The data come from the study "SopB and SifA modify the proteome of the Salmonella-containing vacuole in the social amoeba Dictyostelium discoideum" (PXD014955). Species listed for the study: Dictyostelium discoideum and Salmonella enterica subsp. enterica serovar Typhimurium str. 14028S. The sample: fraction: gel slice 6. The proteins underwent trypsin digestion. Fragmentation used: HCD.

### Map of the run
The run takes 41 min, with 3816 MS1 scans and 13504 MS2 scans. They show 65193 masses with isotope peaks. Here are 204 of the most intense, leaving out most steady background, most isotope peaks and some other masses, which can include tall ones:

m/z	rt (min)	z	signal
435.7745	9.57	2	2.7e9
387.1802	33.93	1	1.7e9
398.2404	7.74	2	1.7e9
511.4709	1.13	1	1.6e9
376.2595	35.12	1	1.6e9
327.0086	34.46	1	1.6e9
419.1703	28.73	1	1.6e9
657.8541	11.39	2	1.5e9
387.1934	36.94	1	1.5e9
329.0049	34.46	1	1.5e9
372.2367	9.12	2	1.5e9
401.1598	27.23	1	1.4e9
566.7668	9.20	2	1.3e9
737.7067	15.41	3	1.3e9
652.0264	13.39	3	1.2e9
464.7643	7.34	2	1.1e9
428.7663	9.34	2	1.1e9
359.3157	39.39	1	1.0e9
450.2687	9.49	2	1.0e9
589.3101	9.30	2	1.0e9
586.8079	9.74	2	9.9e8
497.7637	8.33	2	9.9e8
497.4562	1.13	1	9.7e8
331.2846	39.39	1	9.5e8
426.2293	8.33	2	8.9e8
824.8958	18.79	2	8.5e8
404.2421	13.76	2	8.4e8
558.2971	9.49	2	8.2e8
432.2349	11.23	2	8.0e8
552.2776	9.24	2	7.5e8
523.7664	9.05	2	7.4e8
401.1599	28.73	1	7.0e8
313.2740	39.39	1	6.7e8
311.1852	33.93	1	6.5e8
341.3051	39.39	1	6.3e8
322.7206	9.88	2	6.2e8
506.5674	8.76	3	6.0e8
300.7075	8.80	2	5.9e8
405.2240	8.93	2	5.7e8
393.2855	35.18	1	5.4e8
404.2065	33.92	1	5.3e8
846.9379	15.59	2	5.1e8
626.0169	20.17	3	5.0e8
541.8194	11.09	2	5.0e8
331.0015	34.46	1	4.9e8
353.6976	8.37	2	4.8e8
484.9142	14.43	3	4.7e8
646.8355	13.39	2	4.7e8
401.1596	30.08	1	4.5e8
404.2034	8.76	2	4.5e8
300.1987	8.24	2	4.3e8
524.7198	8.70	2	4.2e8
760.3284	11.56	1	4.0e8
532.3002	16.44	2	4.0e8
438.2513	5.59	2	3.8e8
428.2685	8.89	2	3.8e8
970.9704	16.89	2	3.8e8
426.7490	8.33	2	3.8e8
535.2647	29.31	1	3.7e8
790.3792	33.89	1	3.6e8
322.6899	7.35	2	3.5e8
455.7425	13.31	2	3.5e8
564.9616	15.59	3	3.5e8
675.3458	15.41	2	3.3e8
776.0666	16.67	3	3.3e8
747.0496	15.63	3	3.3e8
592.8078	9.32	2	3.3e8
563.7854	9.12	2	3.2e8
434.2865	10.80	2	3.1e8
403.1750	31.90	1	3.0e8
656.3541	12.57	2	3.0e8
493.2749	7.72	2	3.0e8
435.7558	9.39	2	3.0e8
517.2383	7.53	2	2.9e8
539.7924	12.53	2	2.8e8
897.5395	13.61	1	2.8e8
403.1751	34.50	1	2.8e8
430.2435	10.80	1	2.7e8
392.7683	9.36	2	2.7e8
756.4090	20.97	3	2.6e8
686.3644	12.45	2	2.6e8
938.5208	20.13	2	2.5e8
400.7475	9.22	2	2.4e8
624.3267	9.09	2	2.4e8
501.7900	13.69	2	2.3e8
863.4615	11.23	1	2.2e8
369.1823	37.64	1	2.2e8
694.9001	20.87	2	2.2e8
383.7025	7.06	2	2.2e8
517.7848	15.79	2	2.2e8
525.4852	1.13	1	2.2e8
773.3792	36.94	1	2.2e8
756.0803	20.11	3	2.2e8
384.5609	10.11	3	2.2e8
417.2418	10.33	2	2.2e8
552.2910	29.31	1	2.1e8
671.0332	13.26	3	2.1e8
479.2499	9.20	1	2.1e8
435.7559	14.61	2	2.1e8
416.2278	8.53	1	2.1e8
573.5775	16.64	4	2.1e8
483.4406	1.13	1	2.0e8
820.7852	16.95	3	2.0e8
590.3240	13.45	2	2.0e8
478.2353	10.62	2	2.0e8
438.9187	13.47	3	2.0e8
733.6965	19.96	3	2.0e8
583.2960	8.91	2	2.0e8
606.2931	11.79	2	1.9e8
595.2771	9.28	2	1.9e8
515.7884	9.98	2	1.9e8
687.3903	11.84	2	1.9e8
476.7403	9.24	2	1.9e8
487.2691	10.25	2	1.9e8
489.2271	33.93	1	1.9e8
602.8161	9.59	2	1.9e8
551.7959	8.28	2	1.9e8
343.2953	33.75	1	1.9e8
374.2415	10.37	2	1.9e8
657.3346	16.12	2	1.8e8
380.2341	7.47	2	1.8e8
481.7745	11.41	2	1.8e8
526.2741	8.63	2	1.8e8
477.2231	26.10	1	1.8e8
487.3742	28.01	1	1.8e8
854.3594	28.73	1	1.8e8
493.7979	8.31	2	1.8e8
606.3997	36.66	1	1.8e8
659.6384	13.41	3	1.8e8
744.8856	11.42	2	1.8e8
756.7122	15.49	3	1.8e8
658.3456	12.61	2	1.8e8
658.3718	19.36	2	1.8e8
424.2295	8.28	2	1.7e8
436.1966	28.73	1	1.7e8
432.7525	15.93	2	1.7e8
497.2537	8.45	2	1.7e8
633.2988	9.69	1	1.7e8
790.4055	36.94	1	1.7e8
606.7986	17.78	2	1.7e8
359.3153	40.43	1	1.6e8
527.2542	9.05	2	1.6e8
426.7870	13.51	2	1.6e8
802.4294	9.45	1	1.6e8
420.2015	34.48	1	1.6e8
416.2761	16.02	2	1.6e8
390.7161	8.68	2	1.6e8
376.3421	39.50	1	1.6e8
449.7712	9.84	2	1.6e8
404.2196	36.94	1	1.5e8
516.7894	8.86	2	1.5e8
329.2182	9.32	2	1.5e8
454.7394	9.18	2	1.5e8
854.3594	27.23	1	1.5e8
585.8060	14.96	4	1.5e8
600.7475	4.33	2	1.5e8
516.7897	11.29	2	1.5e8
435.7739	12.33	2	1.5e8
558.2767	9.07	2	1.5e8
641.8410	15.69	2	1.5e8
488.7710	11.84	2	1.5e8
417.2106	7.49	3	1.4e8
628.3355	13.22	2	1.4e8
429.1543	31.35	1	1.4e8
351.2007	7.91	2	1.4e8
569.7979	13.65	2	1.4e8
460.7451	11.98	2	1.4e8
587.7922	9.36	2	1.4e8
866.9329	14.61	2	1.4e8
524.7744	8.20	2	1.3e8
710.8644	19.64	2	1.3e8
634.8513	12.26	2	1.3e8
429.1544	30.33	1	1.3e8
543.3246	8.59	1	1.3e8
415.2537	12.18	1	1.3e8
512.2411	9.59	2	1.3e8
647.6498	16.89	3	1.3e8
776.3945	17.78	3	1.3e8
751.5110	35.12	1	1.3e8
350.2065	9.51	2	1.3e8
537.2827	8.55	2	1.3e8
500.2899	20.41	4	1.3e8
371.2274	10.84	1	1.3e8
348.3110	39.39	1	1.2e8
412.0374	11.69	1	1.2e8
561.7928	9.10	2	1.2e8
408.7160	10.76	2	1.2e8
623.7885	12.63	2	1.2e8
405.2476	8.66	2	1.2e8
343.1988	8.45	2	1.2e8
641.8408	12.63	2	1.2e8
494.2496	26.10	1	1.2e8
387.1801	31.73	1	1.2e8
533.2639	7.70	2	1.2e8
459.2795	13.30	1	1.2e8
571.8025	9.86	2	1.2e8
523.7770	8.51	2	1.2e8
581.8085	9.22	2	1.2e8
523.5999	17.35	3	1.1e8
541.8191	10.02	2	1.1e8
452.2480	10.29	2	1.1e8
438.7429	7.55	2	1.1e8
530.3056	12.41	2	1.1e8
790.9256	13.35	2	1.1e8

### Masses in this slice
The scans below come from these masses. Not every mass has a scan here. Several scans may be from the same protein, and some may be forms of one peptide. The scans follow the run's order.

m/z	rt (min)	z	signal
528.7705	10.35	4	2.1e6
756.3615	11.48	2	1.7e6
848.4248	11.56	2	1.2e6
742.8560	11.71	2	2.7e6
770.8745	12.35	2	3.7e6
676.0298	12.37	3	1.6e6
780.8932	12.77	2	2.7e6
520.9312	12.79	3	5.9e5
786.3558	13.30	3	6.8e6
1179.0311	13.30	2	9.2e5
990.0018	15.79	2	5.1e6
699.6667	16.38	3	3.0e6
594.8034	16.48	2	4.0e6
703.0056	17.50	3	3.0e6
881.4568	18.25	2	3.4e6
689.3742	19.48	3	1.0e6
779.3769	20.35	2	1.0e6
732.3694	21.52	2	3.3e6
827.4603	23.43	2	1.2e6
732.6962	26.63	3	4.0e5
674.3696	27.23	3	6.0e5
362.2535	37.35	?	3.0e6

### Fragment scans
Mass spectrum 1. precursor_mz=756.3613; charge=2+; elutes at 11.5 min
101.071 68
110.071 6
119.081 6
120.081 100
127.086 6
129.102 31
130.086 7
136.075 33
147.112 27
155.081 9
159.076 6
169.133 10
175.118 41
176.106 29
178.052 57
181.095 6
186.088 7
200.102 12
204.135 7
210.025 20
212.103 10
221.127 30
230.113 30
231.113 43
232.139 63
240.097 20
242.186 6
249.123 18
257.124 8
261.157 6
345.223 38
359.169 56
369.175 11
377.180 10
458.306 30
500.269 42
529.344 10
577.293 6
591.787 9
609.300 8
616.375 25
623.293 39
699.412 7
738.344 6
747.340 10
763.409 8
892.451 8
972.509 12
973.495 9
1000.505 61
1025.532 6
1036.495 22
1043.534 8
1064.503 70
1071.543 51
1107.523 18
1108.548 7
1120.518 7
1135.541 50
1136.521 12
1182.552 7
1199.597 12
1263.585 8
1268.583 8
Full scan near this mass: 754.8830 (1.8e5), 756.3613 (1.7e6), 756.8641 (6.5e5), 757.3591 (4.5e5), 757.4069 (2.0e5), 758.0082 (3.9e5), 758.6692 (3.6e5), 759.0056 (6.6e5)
Best match: FTQAGS(fo)EM(ox)SALLGR
Conf.: 85%
Next best: something unlisted (confidence 15%)
Protein: ATP synthase F(1) complex catalytic subunit beta, mitochondrial (atp5f1b, Q55CS9)
Identified fragments: immonium Q 101.07 | immonium F 120.08 | internal SA 159.08 | y1 175.12 | internal QA 200.10 | internal TQ-18 212.10 | a2 221.13 | internal TQ 230.11 | b2-18 231.11 | y2 232.14 | b2 249.12 | internal QAG 257.12 | y3 345.22 | b3-18 359.17 | b3 377.18 | y4 458.31 | y5 529.34 | y6 616.38 | y12-18(2+) 623.29 | y7-64 699.41 | y7 763.41 | y8 892.45 | y10-64 1000.51 | y10 1064.50 | y11-64 1071.54 | y11 1135.54 | y12-64 1199.60 | y12 1263.59

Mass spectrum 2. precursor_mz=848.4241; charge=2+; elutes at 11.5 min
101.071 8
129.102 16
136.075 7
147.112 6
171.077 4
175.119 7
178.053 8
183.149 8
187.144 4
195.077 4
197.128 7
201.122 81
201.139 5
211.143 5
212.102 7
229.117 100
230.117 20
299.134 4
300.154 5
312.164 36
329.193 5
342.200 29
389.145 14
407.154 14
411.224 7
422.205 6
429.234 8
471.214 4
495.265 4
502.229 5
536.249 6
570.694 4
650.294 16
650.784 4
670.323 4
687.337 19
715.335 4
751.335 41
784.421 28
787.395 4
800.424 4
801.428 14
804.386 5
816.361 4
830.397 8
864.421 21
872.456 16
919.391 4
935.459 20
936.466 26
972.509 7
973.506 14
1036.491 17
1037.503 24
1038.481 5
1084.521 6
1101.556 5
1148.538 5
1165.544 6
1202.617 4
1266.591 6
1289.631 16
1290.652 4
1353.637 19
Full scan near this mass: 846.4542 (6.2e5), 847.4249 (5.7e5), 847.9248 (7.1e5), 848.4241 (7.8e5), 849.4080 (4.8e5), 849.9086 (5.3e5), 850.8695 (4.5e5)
Best match: DIISTQ(deam)TAITNNM(ox)QK with an M+1 precursor
Conf.: 90%
Next best: none
Protein: 26S proteasome non-ATPase regulatory subunit 13 (psmD13, Q54NQ0)
Identified fragments: immonium Q 101.07 | y1-18 129.10 | y1 147.11 | a2 201.12 | b2 229.12 | b3 342.20 | b4-18 411.22 | y3 422.21 | b4 429.23 | y4 536.25 | y5 650.29 | y6-64 687.34 | y6 751.34 | y7-64 800.42 | y7-64 13C 801.43 | y7 864.42 | y8 935.46 | y8 13C 936.47 | y9-64 972.51 | y9-64 13C 973.51 | y9 1036.49 | y9 13C 1037.50 | y10-64 1101.56 | y10-17 1148.54 | y10 1165.54 | y11 1266.59 | y12-64 1289.63 | y12 1353.64

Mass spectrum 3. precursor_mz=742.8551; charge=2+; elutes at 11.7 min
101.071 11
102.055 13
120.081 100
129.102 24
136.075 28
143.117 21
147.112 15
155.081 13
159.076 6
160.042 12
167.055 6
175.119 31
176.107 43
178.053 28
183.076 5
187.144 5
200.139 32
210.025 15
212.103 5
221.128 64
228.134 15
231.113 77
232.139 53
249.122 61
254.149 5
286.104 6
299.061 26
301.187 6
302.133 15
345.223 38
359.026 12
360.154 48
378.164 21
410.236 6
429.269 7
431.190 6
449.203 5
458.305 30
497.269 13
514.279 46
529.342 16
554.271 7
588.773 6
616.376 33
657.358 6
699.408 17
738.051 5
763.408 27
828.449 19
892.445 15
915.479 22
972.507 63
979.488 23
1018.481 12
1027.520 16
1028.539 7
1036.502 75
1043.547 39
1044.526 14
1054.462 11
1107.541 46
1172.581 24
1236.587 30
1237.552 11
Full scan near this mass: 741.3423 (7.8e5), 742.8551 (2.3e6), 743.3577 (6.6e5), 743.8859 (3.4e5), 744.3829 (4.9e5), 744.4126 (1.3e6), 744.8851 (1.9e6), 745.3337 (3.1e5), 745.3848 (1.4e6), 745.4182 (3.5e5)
Against scan 1, this peptide measures about 27.01 Da lighter. Recurring here: scan 1's y1, y2, y3, y4, y5, y6, y7 and y8. Shifted by that mass: scan 1's y12 to 1236.59.
Best match: FTQ(deam)AGSEM(ox)SALLGR
Conf.: 99%
Next best: none
Protein: ATP synthase F(1) complex catalytic subunit beta, mitochondrial (atp5f1b, Q55CS9)
Identified fragments: immonium E 102.06 | immonium F 120.08 | internal SA 159.08 | y1 175.12 | a2 221.13 | b2-18 231.11 | y2 232.14 | b2 249.12 | internal TQ(deam)A 302.13 | y3 345.22 | b3-18 360.15 | b3 378.16 | b4-18 431.19 | b4 449.20 | y4 458.31 | y5 529.34 | y11(2+) 554.27 | y6 616.38 | y7-64 699.41 | y7 763.41 | y8-64 828.45 | y8 892.45 | y9-64 915.48 | y10-64 972.51 | y9 979.49 | y10-18 1018.48 | y10 1036.50 | y11-64 1043.55 | y11 1107.54 | y12-64 1172.58 | y12 1236.59

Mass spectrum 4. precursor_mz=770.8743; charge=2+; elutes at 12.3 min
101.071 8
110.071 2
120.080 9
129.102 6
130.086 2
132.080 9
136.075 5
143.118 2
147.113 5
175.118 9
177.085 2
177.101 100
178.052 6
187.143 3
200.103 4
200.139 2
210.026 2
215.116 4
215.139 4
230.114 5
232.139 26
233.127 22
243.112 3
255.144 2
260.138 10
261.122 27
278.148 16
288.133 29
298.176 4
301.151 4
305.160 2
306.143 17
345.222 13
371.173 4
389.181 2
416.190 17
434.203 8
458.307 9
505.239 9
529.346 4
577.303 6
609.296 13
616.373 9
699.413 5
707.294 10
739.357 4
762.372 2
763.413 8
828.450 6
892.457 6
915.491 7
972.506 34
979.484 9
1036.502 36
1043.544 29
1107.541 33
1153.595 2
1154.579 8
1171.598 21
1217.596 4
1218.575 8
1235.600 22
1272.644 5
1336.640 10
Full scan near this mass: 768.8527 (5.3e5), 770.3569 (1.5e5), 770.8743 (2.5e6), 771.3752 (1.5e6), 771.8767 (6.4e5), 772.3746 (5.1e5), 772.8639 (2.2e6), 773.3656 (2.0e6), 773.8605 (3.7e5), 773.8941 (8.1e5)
Compared with scan 1, this peptide measures about 29.03 Da heavier. The peaks in common include that scan's y1, y2, y3, y4, y5, y6, y7 and y8.
Best match: (cam)-FTQAGSEM(ox)SALLGR
Conf.: 80%
Next best: something unlisted (confidence 20%)
Protein: ATP synthase F(1) complex catalytic subunit beta, mitochondrial (atp5f1b, Q55CS9), if the peptide is right
Identified fragments: immonium Q 101.07 | immonium F 120.08 | y1 175.12 | a1 177.10 | internal QA 200.10 | y2-17 215.12 | internal TQ 230.11 | y2 232.14 | a2 278.15 | b2-18 288.13 | internal TQA 301.15 | b2 306.14 | y3 345.22 | b3-18 416.19 | b3 434.20 | y4 458.31 | b4 505.24 | y5 529.35 | y12-18(2+) 609.30 | y6 616.37 | y7-64 699.41 | y7 763.41 | y8-64 828.45 | y8 892.46 | y9-64 915.49 | y10-64 972.51 | y9 979.48 | y10 1036.50 | y11-64 1043.54 | y11 1107.54 | y12-64 1171.60 | y12-18 1217.60 | y12-17 1218.58 | y12 1235.60 | y13-64 1272.64 | y13 1336.64

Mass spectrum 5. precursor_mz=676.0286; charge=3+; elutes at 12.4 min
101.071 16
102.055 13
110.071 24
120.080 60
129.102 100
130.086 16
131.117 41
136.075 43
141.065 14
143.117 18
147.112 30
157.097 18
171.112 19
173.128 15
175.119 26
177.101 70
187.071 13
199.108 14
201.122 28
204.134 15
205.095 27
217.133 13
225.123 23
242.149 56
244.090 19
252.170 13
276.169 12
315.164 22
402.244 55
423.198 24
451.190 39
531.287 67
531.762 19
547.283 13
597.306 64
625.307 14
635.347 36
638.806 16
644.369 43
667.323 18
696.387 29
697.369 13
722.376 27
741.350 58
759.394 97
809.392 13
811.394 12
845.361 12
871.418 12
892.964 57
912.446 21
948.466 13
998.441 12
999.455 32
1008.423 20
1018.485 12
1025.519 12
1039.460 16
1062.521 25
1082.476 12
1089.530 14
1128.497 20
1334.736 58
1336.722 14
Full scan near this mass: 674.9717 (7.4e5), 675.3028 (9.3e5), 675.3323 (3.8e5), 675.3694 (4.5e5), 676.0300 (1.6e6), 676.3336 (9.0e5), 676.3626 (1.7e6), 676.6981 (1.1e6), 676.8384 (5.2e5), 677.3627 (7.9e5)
Best match: IQPSEHPVLLTDVPNNPR
Conf.: 90%
Next best: none
Protein: Centractin (arpA, Q54I79)
Identified fragments: immonium Q 101.07 | immonium E 102.06 | immonium H 110.07 | y1 175.12 | b2-17 225.12 | b2 242.15 | internal PNNP 423.20 | internal PSEH 451.19 | y5 597.31 | y6 696.39 | y7 811.39 | b8-17 871.42 | y16(2+) 892.96 | y8 912.45 | y17-17(2+) 948.47 | y9 1025.52 | y12 1334.74

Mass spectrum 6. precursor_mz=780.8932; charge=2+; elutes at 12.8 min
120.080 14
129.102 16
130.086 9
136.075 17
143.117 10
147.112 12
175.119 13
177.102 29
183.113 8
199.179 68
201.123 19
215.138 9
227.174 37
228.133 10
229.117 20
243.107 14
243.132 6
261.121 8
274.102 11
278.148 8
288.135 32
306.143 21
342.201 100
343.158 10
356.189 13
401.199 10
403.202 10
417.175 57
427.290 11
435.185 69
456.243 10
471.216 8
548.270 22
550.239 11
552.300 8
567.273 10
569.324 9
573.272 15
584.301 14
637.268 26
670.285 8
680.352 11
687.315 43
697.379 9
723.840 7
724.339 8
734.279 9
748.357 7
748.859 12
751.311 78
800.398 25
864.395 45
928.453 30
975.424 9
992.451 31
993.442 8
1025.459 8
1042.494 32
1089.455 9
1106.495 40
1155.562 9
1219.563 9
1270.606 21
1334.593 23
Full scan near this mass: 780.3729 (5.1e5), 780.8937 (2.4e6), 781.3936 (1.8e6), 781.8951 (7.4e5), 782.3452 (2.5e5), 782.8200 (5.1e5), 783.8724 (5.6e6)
Best match: ILDLNQINSM(ox)NNR
Conf.: 99%
Next best: none
Protein: 26S proteasome non-ATPase regulatory subunit 13 (psmD13, Q54NQ0)
Identified fragments: y1 175.12 | a2 199.18 | internal LD-28 201.12 | b2 227.17 | internal LN 228.13 | internal LD 229.12 | internal NQ 243.11 | b3 342.20 | internal DLN 343.16 | internal LNQ 356.19 | y3 403.20 | internal LDLN 456.24 | internal DLNQ 471.22 | y4 550.24 | b5-17 552.30 | b5 569.32 | y5-64 573.27 | y5 637.27 | b6-17 680.35 | y6-64 687.32 | b6 697.38 | y6-17 734.28 | y6 751.31 | y7-64 800.40 | y7 864.40 | y8-64 928.45 | y8-17 975.42 | y8 992.45 | y9-64 1042.49 | y9 1106.50 | y11-64 1270.61 | y11 1334.59

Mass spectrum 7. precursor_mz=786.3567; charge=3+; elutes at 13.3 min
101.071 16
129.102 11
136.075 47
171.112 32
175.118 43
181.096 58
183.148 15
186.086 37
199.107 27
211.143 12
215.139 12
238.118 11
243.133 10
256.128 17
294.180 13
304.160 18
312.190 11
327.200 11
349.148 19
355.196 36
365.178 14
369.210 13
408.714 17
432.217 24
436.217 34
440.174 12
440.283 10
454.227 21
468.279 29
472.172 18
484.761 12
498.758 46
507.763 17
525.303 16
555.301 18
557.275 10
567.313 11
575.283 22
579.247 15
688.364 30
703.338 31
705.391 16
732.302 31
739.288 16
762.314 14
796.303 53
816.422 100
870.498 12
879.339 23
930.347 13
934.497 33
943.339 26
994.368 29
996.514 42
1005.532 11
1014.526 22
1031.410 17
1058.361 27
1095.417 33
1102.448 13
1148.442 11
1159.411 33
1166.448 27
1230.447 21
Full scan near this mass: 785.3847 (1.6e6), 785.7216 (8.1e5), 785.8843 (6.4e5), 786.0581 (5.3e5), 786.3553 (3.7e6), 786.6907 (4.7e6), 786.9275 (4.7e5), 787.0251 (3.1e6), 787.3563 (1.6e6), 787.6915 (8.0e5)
Best match: IPSAVGYQPTLATDM(ox)GC(cam)M(ox)QER
Conf.: 99%
Next best: none
Protein: ATP synthase F(1) complex catalytic subunit beta, mitochondrial (atp5f1b, Q55CS9)
Identified fragments: immonium Q 101.07 | immonium Y 136.08 | internal AV 171.11 | y1 175.12 | internal PT-18 181.10 | a2 183.15 | internal PT 199.11 | b2 211.14 | internal TL 215.14 | internal PSA-18 238.12 | internal PSA 256.13 | internal PTL-18 294.18 | y2 304.16 | internal PTL 312.19 | internal GYQ 349.15 | internal PSAV 355.20 | b4 369.21 | y3 432.22 | y7-64(2+) 440.17 | a5 440.28 | b5 468.28 | y7(2+) 472.17 | b6 525.30 | internal PSAVGY 575.28 | y4 579.25 | b7 688.36 | y6-64 732.30 | y5 739.29 | y13-18(2+) 762.31 | y6 796.30 | b8 816.42 | y7-64 879.34 | y7 943.34 | y8-64 994.37 | b10-18 996.51 | b10 1014.53 | y8 1058.36 | y9-64 1095.42 | y9 1159.41 | y10-64 1166.45 | y10 1230.45

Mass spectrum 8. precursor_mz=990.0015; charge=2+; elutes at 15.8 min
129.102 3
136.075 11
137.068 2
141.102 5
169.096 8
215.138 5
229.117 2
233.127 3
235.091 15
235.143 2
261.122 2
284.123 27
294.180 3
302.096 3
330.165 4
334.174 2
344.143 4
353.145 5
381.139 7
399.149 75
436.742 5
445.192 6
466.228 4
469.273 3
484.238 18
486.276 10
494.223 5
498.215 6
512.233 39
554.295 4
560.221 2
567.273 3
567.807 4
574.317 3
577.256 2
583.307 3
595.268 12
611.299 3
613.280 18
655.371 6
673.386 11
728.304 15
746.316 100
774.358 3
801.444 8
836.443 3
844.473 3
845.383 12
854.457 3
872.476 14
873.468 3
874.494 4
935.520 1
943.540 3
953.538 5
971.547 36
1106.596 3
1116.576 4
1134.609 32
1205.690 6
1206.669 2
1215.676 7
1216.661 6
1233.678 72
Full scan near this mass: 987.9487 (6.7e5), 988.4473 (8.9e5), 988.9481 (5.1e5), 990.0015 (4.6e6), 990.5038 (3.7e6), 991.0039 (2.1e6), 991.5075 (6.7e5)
Best match: KGSITSVQAVYVPADDLTD
Conf.: 90%
Next best: none
Protein: ATP synthase F(1) complex catalytic subunit beta, mitochondrial (atp5f1b, Q55CS9)
Identified fragments: immonium Y 136.08 | b2-17 169.10 | internal IT 215.14 | internal DL 229.12 | y2 235.09 | internal PAD 284.12 | internal ADD 302.10 | y3-18 330.17 | internal AVY 334.17 | internal DDL 344.14 | internal PADD 399.15 | b9(2+) 436.74 | y4-18 445.19 | b5-18 469.27 | b10(2+) 486.28 | internal PADDL 512.23 | y5-18 560.22 | b11(2+) 567.81 | b6 574.32 | internal PADDLT 613.28 | b7-18 655.37 | b7 673.39 | y7-18 728.30 | y7 746.32 | b8 801.44 | y8 845.38 | b9 872.48 | b10-18 953.54 | b10 971.55 | b11 1134.61 | b12-18 1215.68 | b12-17 1216.66 | b12 1233.68

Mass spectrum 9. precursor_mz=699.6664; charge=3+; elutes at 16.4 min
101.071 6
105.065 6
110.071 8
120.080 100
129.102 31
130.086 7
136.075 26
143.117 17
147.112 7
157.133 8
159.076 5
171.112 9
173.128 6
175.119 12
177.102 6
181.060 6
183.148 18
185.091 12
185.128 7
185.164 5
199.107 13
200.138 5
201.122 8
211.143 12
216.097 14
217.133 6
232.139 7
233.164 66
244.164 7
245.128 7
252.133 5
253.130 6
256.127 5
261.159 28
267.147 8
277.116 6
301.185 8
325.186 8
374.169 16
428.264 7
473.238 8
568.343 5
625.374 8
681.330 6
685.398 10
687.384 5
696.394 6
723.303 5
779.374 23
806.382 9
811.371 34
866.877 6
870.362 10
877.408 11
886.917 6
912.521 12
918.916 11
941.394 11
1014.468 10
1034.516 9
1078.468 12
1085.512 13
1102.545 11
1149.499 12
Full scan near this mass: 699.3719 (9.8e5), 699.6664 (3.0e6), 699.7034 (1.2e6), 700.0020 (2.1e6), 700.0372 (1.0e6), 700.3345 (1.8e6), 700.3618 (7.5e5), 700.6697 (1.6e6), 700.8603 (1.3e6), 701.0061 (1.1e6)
Best match: FLSQPFEVAHAFTNM(ox)EGR
Conf.: 90%
Next best: none
Protein: ATP synthase F(1) complex catalytic subunit beta, mitochondrial (atp5f1b, Q55CS9)
Identified fragments: immonium Q 101.07 | immonium H 110.07 | immonium F 120.08 | y1 175.12 | y2 232.14 | a2 233.16 | b2 261.16 | internal PFE 374.17 | internal PFEV 473.24 | internal PFEVAH 681.33 | y6 723.30 | y14-64(2+) 779.37 | y14(2+) 811.37 | y8-64 877.41 | y16-64(2+) 886.92 | y16(2+) 918.92 | y9-64 1014.47 | y9 1078.47 | y10-64 1085.51 | y10 1149.50

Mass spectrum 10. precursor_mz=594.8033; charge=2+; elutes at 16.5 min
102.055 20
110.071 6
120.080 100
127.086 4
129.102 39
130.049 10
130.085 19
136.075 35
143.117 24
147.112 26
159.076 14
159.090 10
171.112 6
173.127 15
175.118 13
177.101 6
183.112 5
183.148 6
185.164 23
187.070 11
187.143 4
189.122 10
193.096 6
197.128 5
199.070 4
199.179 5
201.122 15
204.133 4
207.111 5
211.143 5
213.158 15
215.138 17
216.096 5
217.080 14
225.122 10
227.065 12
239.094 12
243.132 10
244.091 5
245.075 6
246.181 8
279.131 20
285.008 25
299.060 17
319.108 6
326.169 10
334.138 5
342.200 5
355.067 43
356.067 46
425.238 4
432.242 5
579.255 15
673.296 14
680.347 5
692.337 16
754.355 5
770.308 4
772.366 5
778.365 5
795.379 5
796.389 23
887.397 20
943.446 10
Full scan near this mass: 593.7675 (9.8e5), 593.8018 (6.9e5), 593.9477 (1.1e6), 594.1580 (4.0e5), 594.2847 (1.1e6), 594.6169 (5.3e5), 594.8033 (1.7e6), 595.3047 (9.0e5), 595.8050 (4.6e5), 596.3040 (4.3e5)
Best match: LVEDDTVDLVA
Conf.: 85%
Next best: something unlisted (confidence 15%)
Protein: 26S proteasome non-ATPase regulatory subunit 13 (psmD13, Q54NQ0)
Identified fragments: immonium E 102.06 | y2-18 171.11 | a2 185.16 | y2 189.12 | b2 213.16 | b3 342.20 | b6 673.30 | b7-18 754.36 | b7 772.37 | b8 887.40

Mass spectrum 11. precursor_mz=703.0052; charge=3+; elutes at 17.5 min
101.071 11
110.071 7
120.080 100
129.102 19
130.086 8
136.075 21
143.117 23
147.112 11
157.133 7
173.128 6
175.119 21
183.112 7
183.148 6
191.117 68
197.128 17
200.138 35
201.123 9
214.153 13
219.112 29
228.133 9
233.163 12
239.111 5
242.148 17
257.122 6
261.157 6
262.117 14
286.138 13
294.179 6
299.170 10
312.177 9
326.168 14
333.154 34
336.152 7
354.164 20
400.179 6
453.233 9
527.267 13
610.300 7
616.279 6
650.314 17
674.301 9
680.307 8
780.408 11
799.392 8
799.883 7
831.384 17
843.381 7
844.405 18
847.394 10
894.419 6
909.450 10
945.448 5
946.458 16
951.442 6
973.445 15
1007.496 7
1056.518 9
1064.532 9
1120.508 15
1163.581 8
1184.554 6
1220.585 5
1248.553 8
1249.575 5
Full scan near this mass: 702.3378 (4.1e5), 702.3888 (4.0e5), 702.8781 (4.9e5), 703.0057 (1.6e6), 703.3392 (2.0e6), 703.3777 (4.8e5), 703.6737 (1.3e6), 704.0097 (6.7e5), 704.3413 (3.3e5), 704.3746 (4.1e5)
Best match: AFNIGDIQQFEGLM(ox)SQHR
Conf.: 99%
Next best: none
Protein: 26S proteasome non-ATPase regulatory subunit 13 (psmD13, Q54NQ0)
Identified fragments: immonium Q 101.07 | immonium H 110.07 | immonium F 120.08 | y1 175.12 | a2 191.12 | internal NI-28 200.14 | internal IQ-28 214.15 | b2 219.11 | internal NI 228.13 | internal IQ 242.15 | internal QQ 257.12 | internal FN 262.12 | internal IGD 286.14 | y2 312.18 | b3 333.15 | internal NIGD 400.18 | y4 527.27 | y5-64 610.30 | y10-17(2+) 616.28 | y5 674.30 | y11-17(2+) 680.31 | y7-64 780.41 | y14(2+) 831.38 | y7 844.41 | y8-64 909.45 | y8 973.45 | y9-64 1056.52 | y9 1120.51

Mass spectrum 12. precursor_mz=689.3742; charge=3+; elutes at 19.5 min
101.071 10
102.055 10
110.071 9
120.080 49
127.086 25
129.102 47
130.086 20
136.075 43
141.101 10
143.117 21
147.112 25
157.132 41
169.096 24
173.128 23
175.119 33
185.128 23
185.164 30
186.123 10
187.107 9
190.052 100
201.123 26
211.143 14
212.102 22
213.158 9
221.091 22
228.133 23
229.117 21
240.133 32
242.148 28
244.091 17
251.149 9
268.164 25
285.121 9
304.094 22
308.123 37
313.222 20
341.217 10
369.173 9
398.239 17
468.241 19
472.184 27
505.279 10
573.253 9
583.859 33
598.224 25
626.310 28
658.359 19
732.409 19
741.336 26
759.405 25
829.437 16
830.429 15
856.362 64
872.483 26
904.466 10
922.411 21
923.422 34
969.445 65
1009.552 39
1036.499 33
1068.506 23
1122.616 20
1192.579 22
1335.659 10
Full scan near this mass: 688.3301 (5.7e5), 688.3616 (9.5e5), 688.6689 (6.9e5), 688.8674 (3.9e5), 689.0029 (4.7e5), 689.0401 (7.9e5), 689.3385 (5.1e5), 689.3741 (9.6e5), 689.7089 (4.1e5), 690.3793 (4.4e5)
Best match: GSIDQTVEIIHITWVTPR with an M+1 precursor
Conf.: 90%
Next best: none
Protein: 26S proteasome non-ATPase regulatory subunit 13 (psmD13, Q54NQ0)
Identified fragments: immonium Q 101.07 | immonium E 102.06 | immonium H 110.07 | y1 175.12 | y4-17(2+) 228.13 | b3-18 240.13 | y8(2+) 505.28 | y5 658.36 | y12(2+) 732.41 | y6 759.41 | y7 872.48 | y15(2+) 904.47 | y8 1009.55 | y9 1122.62

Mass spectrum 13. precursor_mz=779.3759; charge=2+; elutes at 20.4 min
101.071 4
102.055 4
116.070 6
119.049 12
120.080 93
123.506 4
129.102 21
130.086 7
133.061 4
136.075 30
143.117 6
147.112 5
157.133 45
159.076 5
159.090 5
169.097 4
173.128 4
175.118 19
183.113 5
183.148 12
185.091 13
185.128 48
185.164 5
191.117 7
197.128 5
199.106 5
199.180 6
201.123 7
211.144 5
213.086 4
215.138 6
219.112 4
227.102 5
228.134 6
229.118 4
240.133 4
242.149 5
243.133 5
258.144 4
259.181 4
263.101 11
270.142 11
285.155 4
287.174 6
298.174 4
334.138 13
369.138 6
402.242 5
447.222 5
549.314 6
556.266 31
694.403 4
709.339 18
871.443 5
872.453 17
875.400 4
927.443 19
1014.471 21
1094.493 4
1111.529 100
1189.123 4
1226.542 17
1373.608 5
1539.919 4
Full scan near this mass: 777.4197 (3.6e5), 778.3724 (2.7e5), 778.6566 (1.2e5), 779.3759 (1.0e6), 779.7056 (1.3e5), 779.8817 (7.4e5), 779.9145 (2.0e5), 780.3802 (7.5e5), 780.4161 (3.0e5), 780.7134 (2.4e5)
Best match: LAFDPSFAC(cam)FINR
Conf.: 95%
Next best: none
Protein: SH3 domain-containing protein (DDB_G0288895, Q54IA6)
Identified fragments: immonium F 120.08 | a2 157.13 | y1 175.12 | internal PS 185.09 | b2 185.13 | internal AF-28 191.12 | internal DP 213.09 | internal AF 219.11 | internal IN 228.13 | internal FD 263.10 | internal AFD 334.14 | y3 402.24 | b4 447.22 | y4 549.31 | y9(2+) 556.27 | y5 709.34 | y7 927.44 | y8 1014.47 | y9-17 1094.49 | y9 1111.53 | y10 1226.54 | y11 1373.61

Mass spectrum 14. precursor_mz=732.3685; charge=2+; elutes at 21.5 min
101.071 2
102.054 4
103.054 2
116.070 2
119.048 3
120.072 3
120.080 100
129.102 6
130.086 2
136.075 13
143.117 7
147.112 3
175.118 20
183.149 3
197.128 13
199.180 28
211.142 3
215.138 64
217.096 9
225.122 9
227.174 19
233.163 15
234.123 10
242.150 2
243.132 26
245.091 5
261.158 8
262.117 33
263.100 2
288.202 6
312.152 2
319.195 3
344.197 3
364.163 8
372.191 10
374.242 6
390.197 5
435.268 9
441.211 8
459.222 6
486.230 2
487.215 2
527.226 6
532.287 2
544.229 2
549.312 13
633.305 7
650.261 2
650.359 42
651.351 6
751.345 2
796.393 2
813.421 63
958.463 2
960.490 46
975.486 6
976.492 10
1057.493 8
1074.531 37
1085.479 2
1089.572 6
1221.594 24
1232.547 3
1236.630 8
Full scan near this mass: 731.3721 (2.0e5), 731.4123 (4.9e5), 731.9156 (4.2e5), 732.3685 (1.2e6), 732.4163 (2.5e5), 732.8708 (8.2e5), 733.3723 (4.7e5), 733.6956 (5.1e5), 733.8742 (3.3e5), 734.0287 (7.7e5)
Best match: ELFNFYTNFIR
Conf.: 99%
Next best: none
Protein: 26S proteasome non-ATPase regulatory subunit 13 (psmD13, Q54NQ0)
Identified fragments: a1 102.05 | immonium F 120.08 | immonium Y 136.08 | y1 175.12 | a2 215.14 | b2-18 225.12 | internal LF-28 233.16 | internal FN-28 234.12 | b2 243.13 | internal LF 261.16 | internal FN 262.12 | y2 288.20 | b3-18 372.19 | b3 390.20 | y3 435.27 | b4-18 486.23 | b4-17 487.22 | y4-17 532.29 | y4 549.31 | b5-18 633.31 | y5 650.36 | y6-17 796.39 | y6 813.42 | y7 960.49 | y8 1074.53 | y9 1221.59

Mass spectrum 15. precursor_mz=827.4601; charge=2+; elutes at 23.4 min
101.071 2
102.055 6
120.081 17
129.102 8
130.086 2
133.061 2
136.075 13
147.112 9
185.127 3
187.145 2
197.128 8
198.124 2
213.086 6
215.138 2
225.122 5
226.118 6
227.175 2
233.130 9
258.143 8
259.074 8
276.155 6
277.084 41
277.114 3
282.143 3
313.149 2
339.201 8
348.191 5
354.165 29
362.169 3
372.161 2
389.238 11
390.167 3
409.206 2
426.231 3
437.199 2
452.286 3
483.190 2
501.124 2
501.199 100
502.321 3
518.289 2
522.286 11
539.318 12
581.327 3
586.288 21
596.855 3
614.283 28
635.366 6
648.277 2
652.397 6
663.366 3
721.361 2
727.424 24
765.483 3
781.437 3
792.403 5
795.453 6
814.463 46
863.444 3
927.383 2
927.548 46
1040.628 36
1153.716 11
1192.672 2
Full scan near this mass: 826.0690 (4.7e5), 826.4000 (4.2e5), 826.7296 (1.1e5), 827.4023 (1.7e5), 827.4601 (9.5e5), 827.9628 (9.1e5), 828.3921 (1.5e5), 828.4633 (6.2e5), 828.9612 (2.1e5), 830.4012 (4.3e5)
Best match: (pyro)-QIEM(ox)IIISPQLLEK
Conf.: 99%
Next best: none
Protein: 26S proteasome non-ATPase regulatory subunit 13 (psmD13, Q54NQ0)
Identified fragments: immonium Q 101.07 | immonium E 102.06 | y1-18 129.10 | y1-17 130.09 | y1 147.11 | a2 197.13 | internal PQ-28 198.12 | b2 225.12 | internal PQ 226.12 | internal II 227.18 | y2-18 258.14 | internal EM(ox)-18 259.07 | y2 276.16 | internal EM(ox) 277.08 | internal SPQ 313.15 | internal PQL 339.20 | b3 354.17 | y3 389.24 | internal IEM(ox) 390.17 | internal ISPQ 426.23 | b4-64 437.20 | internal PQLL 452.29 | b4-18 483.19 | b4 501.20 | y4 502.32 | internal PQLLE 581.33 | a5 586.29 | b5 614.28 | b6-64 663.37 | precursor-64(2+) 795.45 | y7 814.46 | y8 927.55 | y9 1040.63 | y10 1153.72

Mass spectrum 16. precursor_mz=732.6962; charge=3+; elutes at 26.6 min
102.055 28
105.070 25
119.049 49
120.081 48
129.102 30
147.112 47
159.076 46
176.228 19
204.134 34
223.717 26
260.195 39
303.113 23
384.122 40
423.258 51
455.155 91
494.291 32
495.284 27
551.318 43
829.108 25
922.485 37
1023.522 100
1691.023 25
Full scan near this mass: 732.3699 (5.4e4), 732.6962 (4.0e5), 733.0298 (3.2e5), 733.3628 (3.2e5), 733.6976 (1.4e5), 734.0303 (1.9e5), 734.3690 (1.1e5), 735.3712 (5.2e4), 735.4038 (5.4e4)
Best match: no confident match

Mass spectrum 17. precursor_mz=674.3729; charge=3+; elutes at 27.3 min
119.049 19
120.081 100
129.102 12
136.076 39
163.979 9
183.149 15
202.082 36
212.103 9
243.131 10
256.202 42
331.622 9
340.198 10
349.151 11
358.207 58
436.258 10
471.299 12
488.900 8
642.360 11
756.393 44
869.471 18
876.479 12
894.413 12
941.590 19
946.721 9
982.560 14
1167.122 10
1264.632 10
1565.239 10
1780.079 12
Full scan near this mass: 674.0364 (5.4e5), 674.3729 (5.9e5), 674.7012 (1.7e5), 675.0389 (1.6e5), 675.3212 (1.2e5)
Best match: SNFLEVAYLLINGNLPNK with an M+2 precursor
Conf.: 90%
Next best: none
Protein: Citrate synthase, peroxisomal (cshA, Q8MQU6)
Identified fragments: immonium F 120.08 | y1-18 129.10 | immonium Y 136.08 | b2 202.08 | internal PN 212.10 | internal LE 243.13 | y3-18 340.20 | b3 349.15 | y3 358.21 | y4 471.30 | y6 642.36 | y7 756.39 | y8 869.47 | y9 982.56

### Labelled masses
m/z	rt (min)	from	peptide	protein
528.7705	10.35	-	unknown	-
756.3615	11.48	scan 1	FTQAGS(fo)EM(ox)SALLGR	atp5f1b
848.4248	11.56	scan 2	DIISTQ(deam)TAITNNM(ox)QK with an M+1 precursor	psmD13
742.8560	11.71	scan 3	FTQ(deam)AGSEM(ox)SALLGR	atp5f1b
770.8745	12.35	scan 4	(cam)-FTQAGSEM(ox)SALLGR (uncertain)	atp5f1b, if the peptide is right
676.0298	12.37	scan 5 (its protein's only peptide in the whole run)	IQPSEHPVLLTDVPNNPR	arpA (rests on one peptide)
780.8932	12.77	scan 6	ILDLNQINSM(ox)NNR	psmD13
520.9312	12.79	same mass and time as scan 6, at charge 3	ILDLNQINSM(ox)NNR	psmD13
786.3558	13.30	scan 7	IPSAVGYQPTLATDM(ox)GC(cam)M(ox)QER	atp5f1b
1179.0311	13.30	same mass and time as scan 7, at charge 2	IPSAVGYQPTLATDM(ox)GC(cam)M(ox)QER	atp5f1b
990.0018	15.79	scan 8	KGSITSVQAVYVPADDLTD	atp5f1b
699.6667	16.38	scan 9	FLSQPFEVAHAFTNM(ox)EGR	atp5f1b
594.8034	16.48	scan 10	LVEDDTVDLVA	psmD13
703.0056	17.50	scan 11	AFNIGDIQQFEGLM(ox)SQHR	psmD13
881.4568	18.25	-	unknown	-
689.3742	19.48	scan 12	GSIDQTVEIIHITWVTPR with an M+1 precursor	psmD13
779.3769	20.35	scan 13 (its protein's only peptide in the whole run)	LAFDPSFAC(cam)FINR	SH3 domain-containing protein (Q54IA6) (rests on one peptide)
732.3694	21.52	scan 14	ELFNFYTNFIR	psmD13
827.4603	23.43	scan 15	(pyro)-QIEM(ox)IIISPQLLEK	psmD13
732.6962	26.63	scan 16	unknown	-
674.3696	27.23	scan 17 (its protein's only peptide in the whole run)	SNFLEVAYLLINGNLPNK with an M+2 precursor	cshA (rests on one peptide)
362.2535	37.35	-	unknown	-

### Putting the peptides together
- Scans 1, 3, 7, 8 and 9: 4 peptides of ATP synthase F(1) complex catalytic subunit beta, mitochondrial (atp5f1b, Q55CS9). These scans cover residues 361-395, 401-419 and 513-530 of its 651 residues. Scan 4 may belong here too.
- Scans 2, 6, 10, 11, 12, 14 and 15: 7 peptides of 26S proteasome non-ATPase regulatory subunit 13 (psmD13, Q54NQ0). These scans cover residues 42-55, 57-67, 244-276, 331-361 and 375-385 of its 385 residues.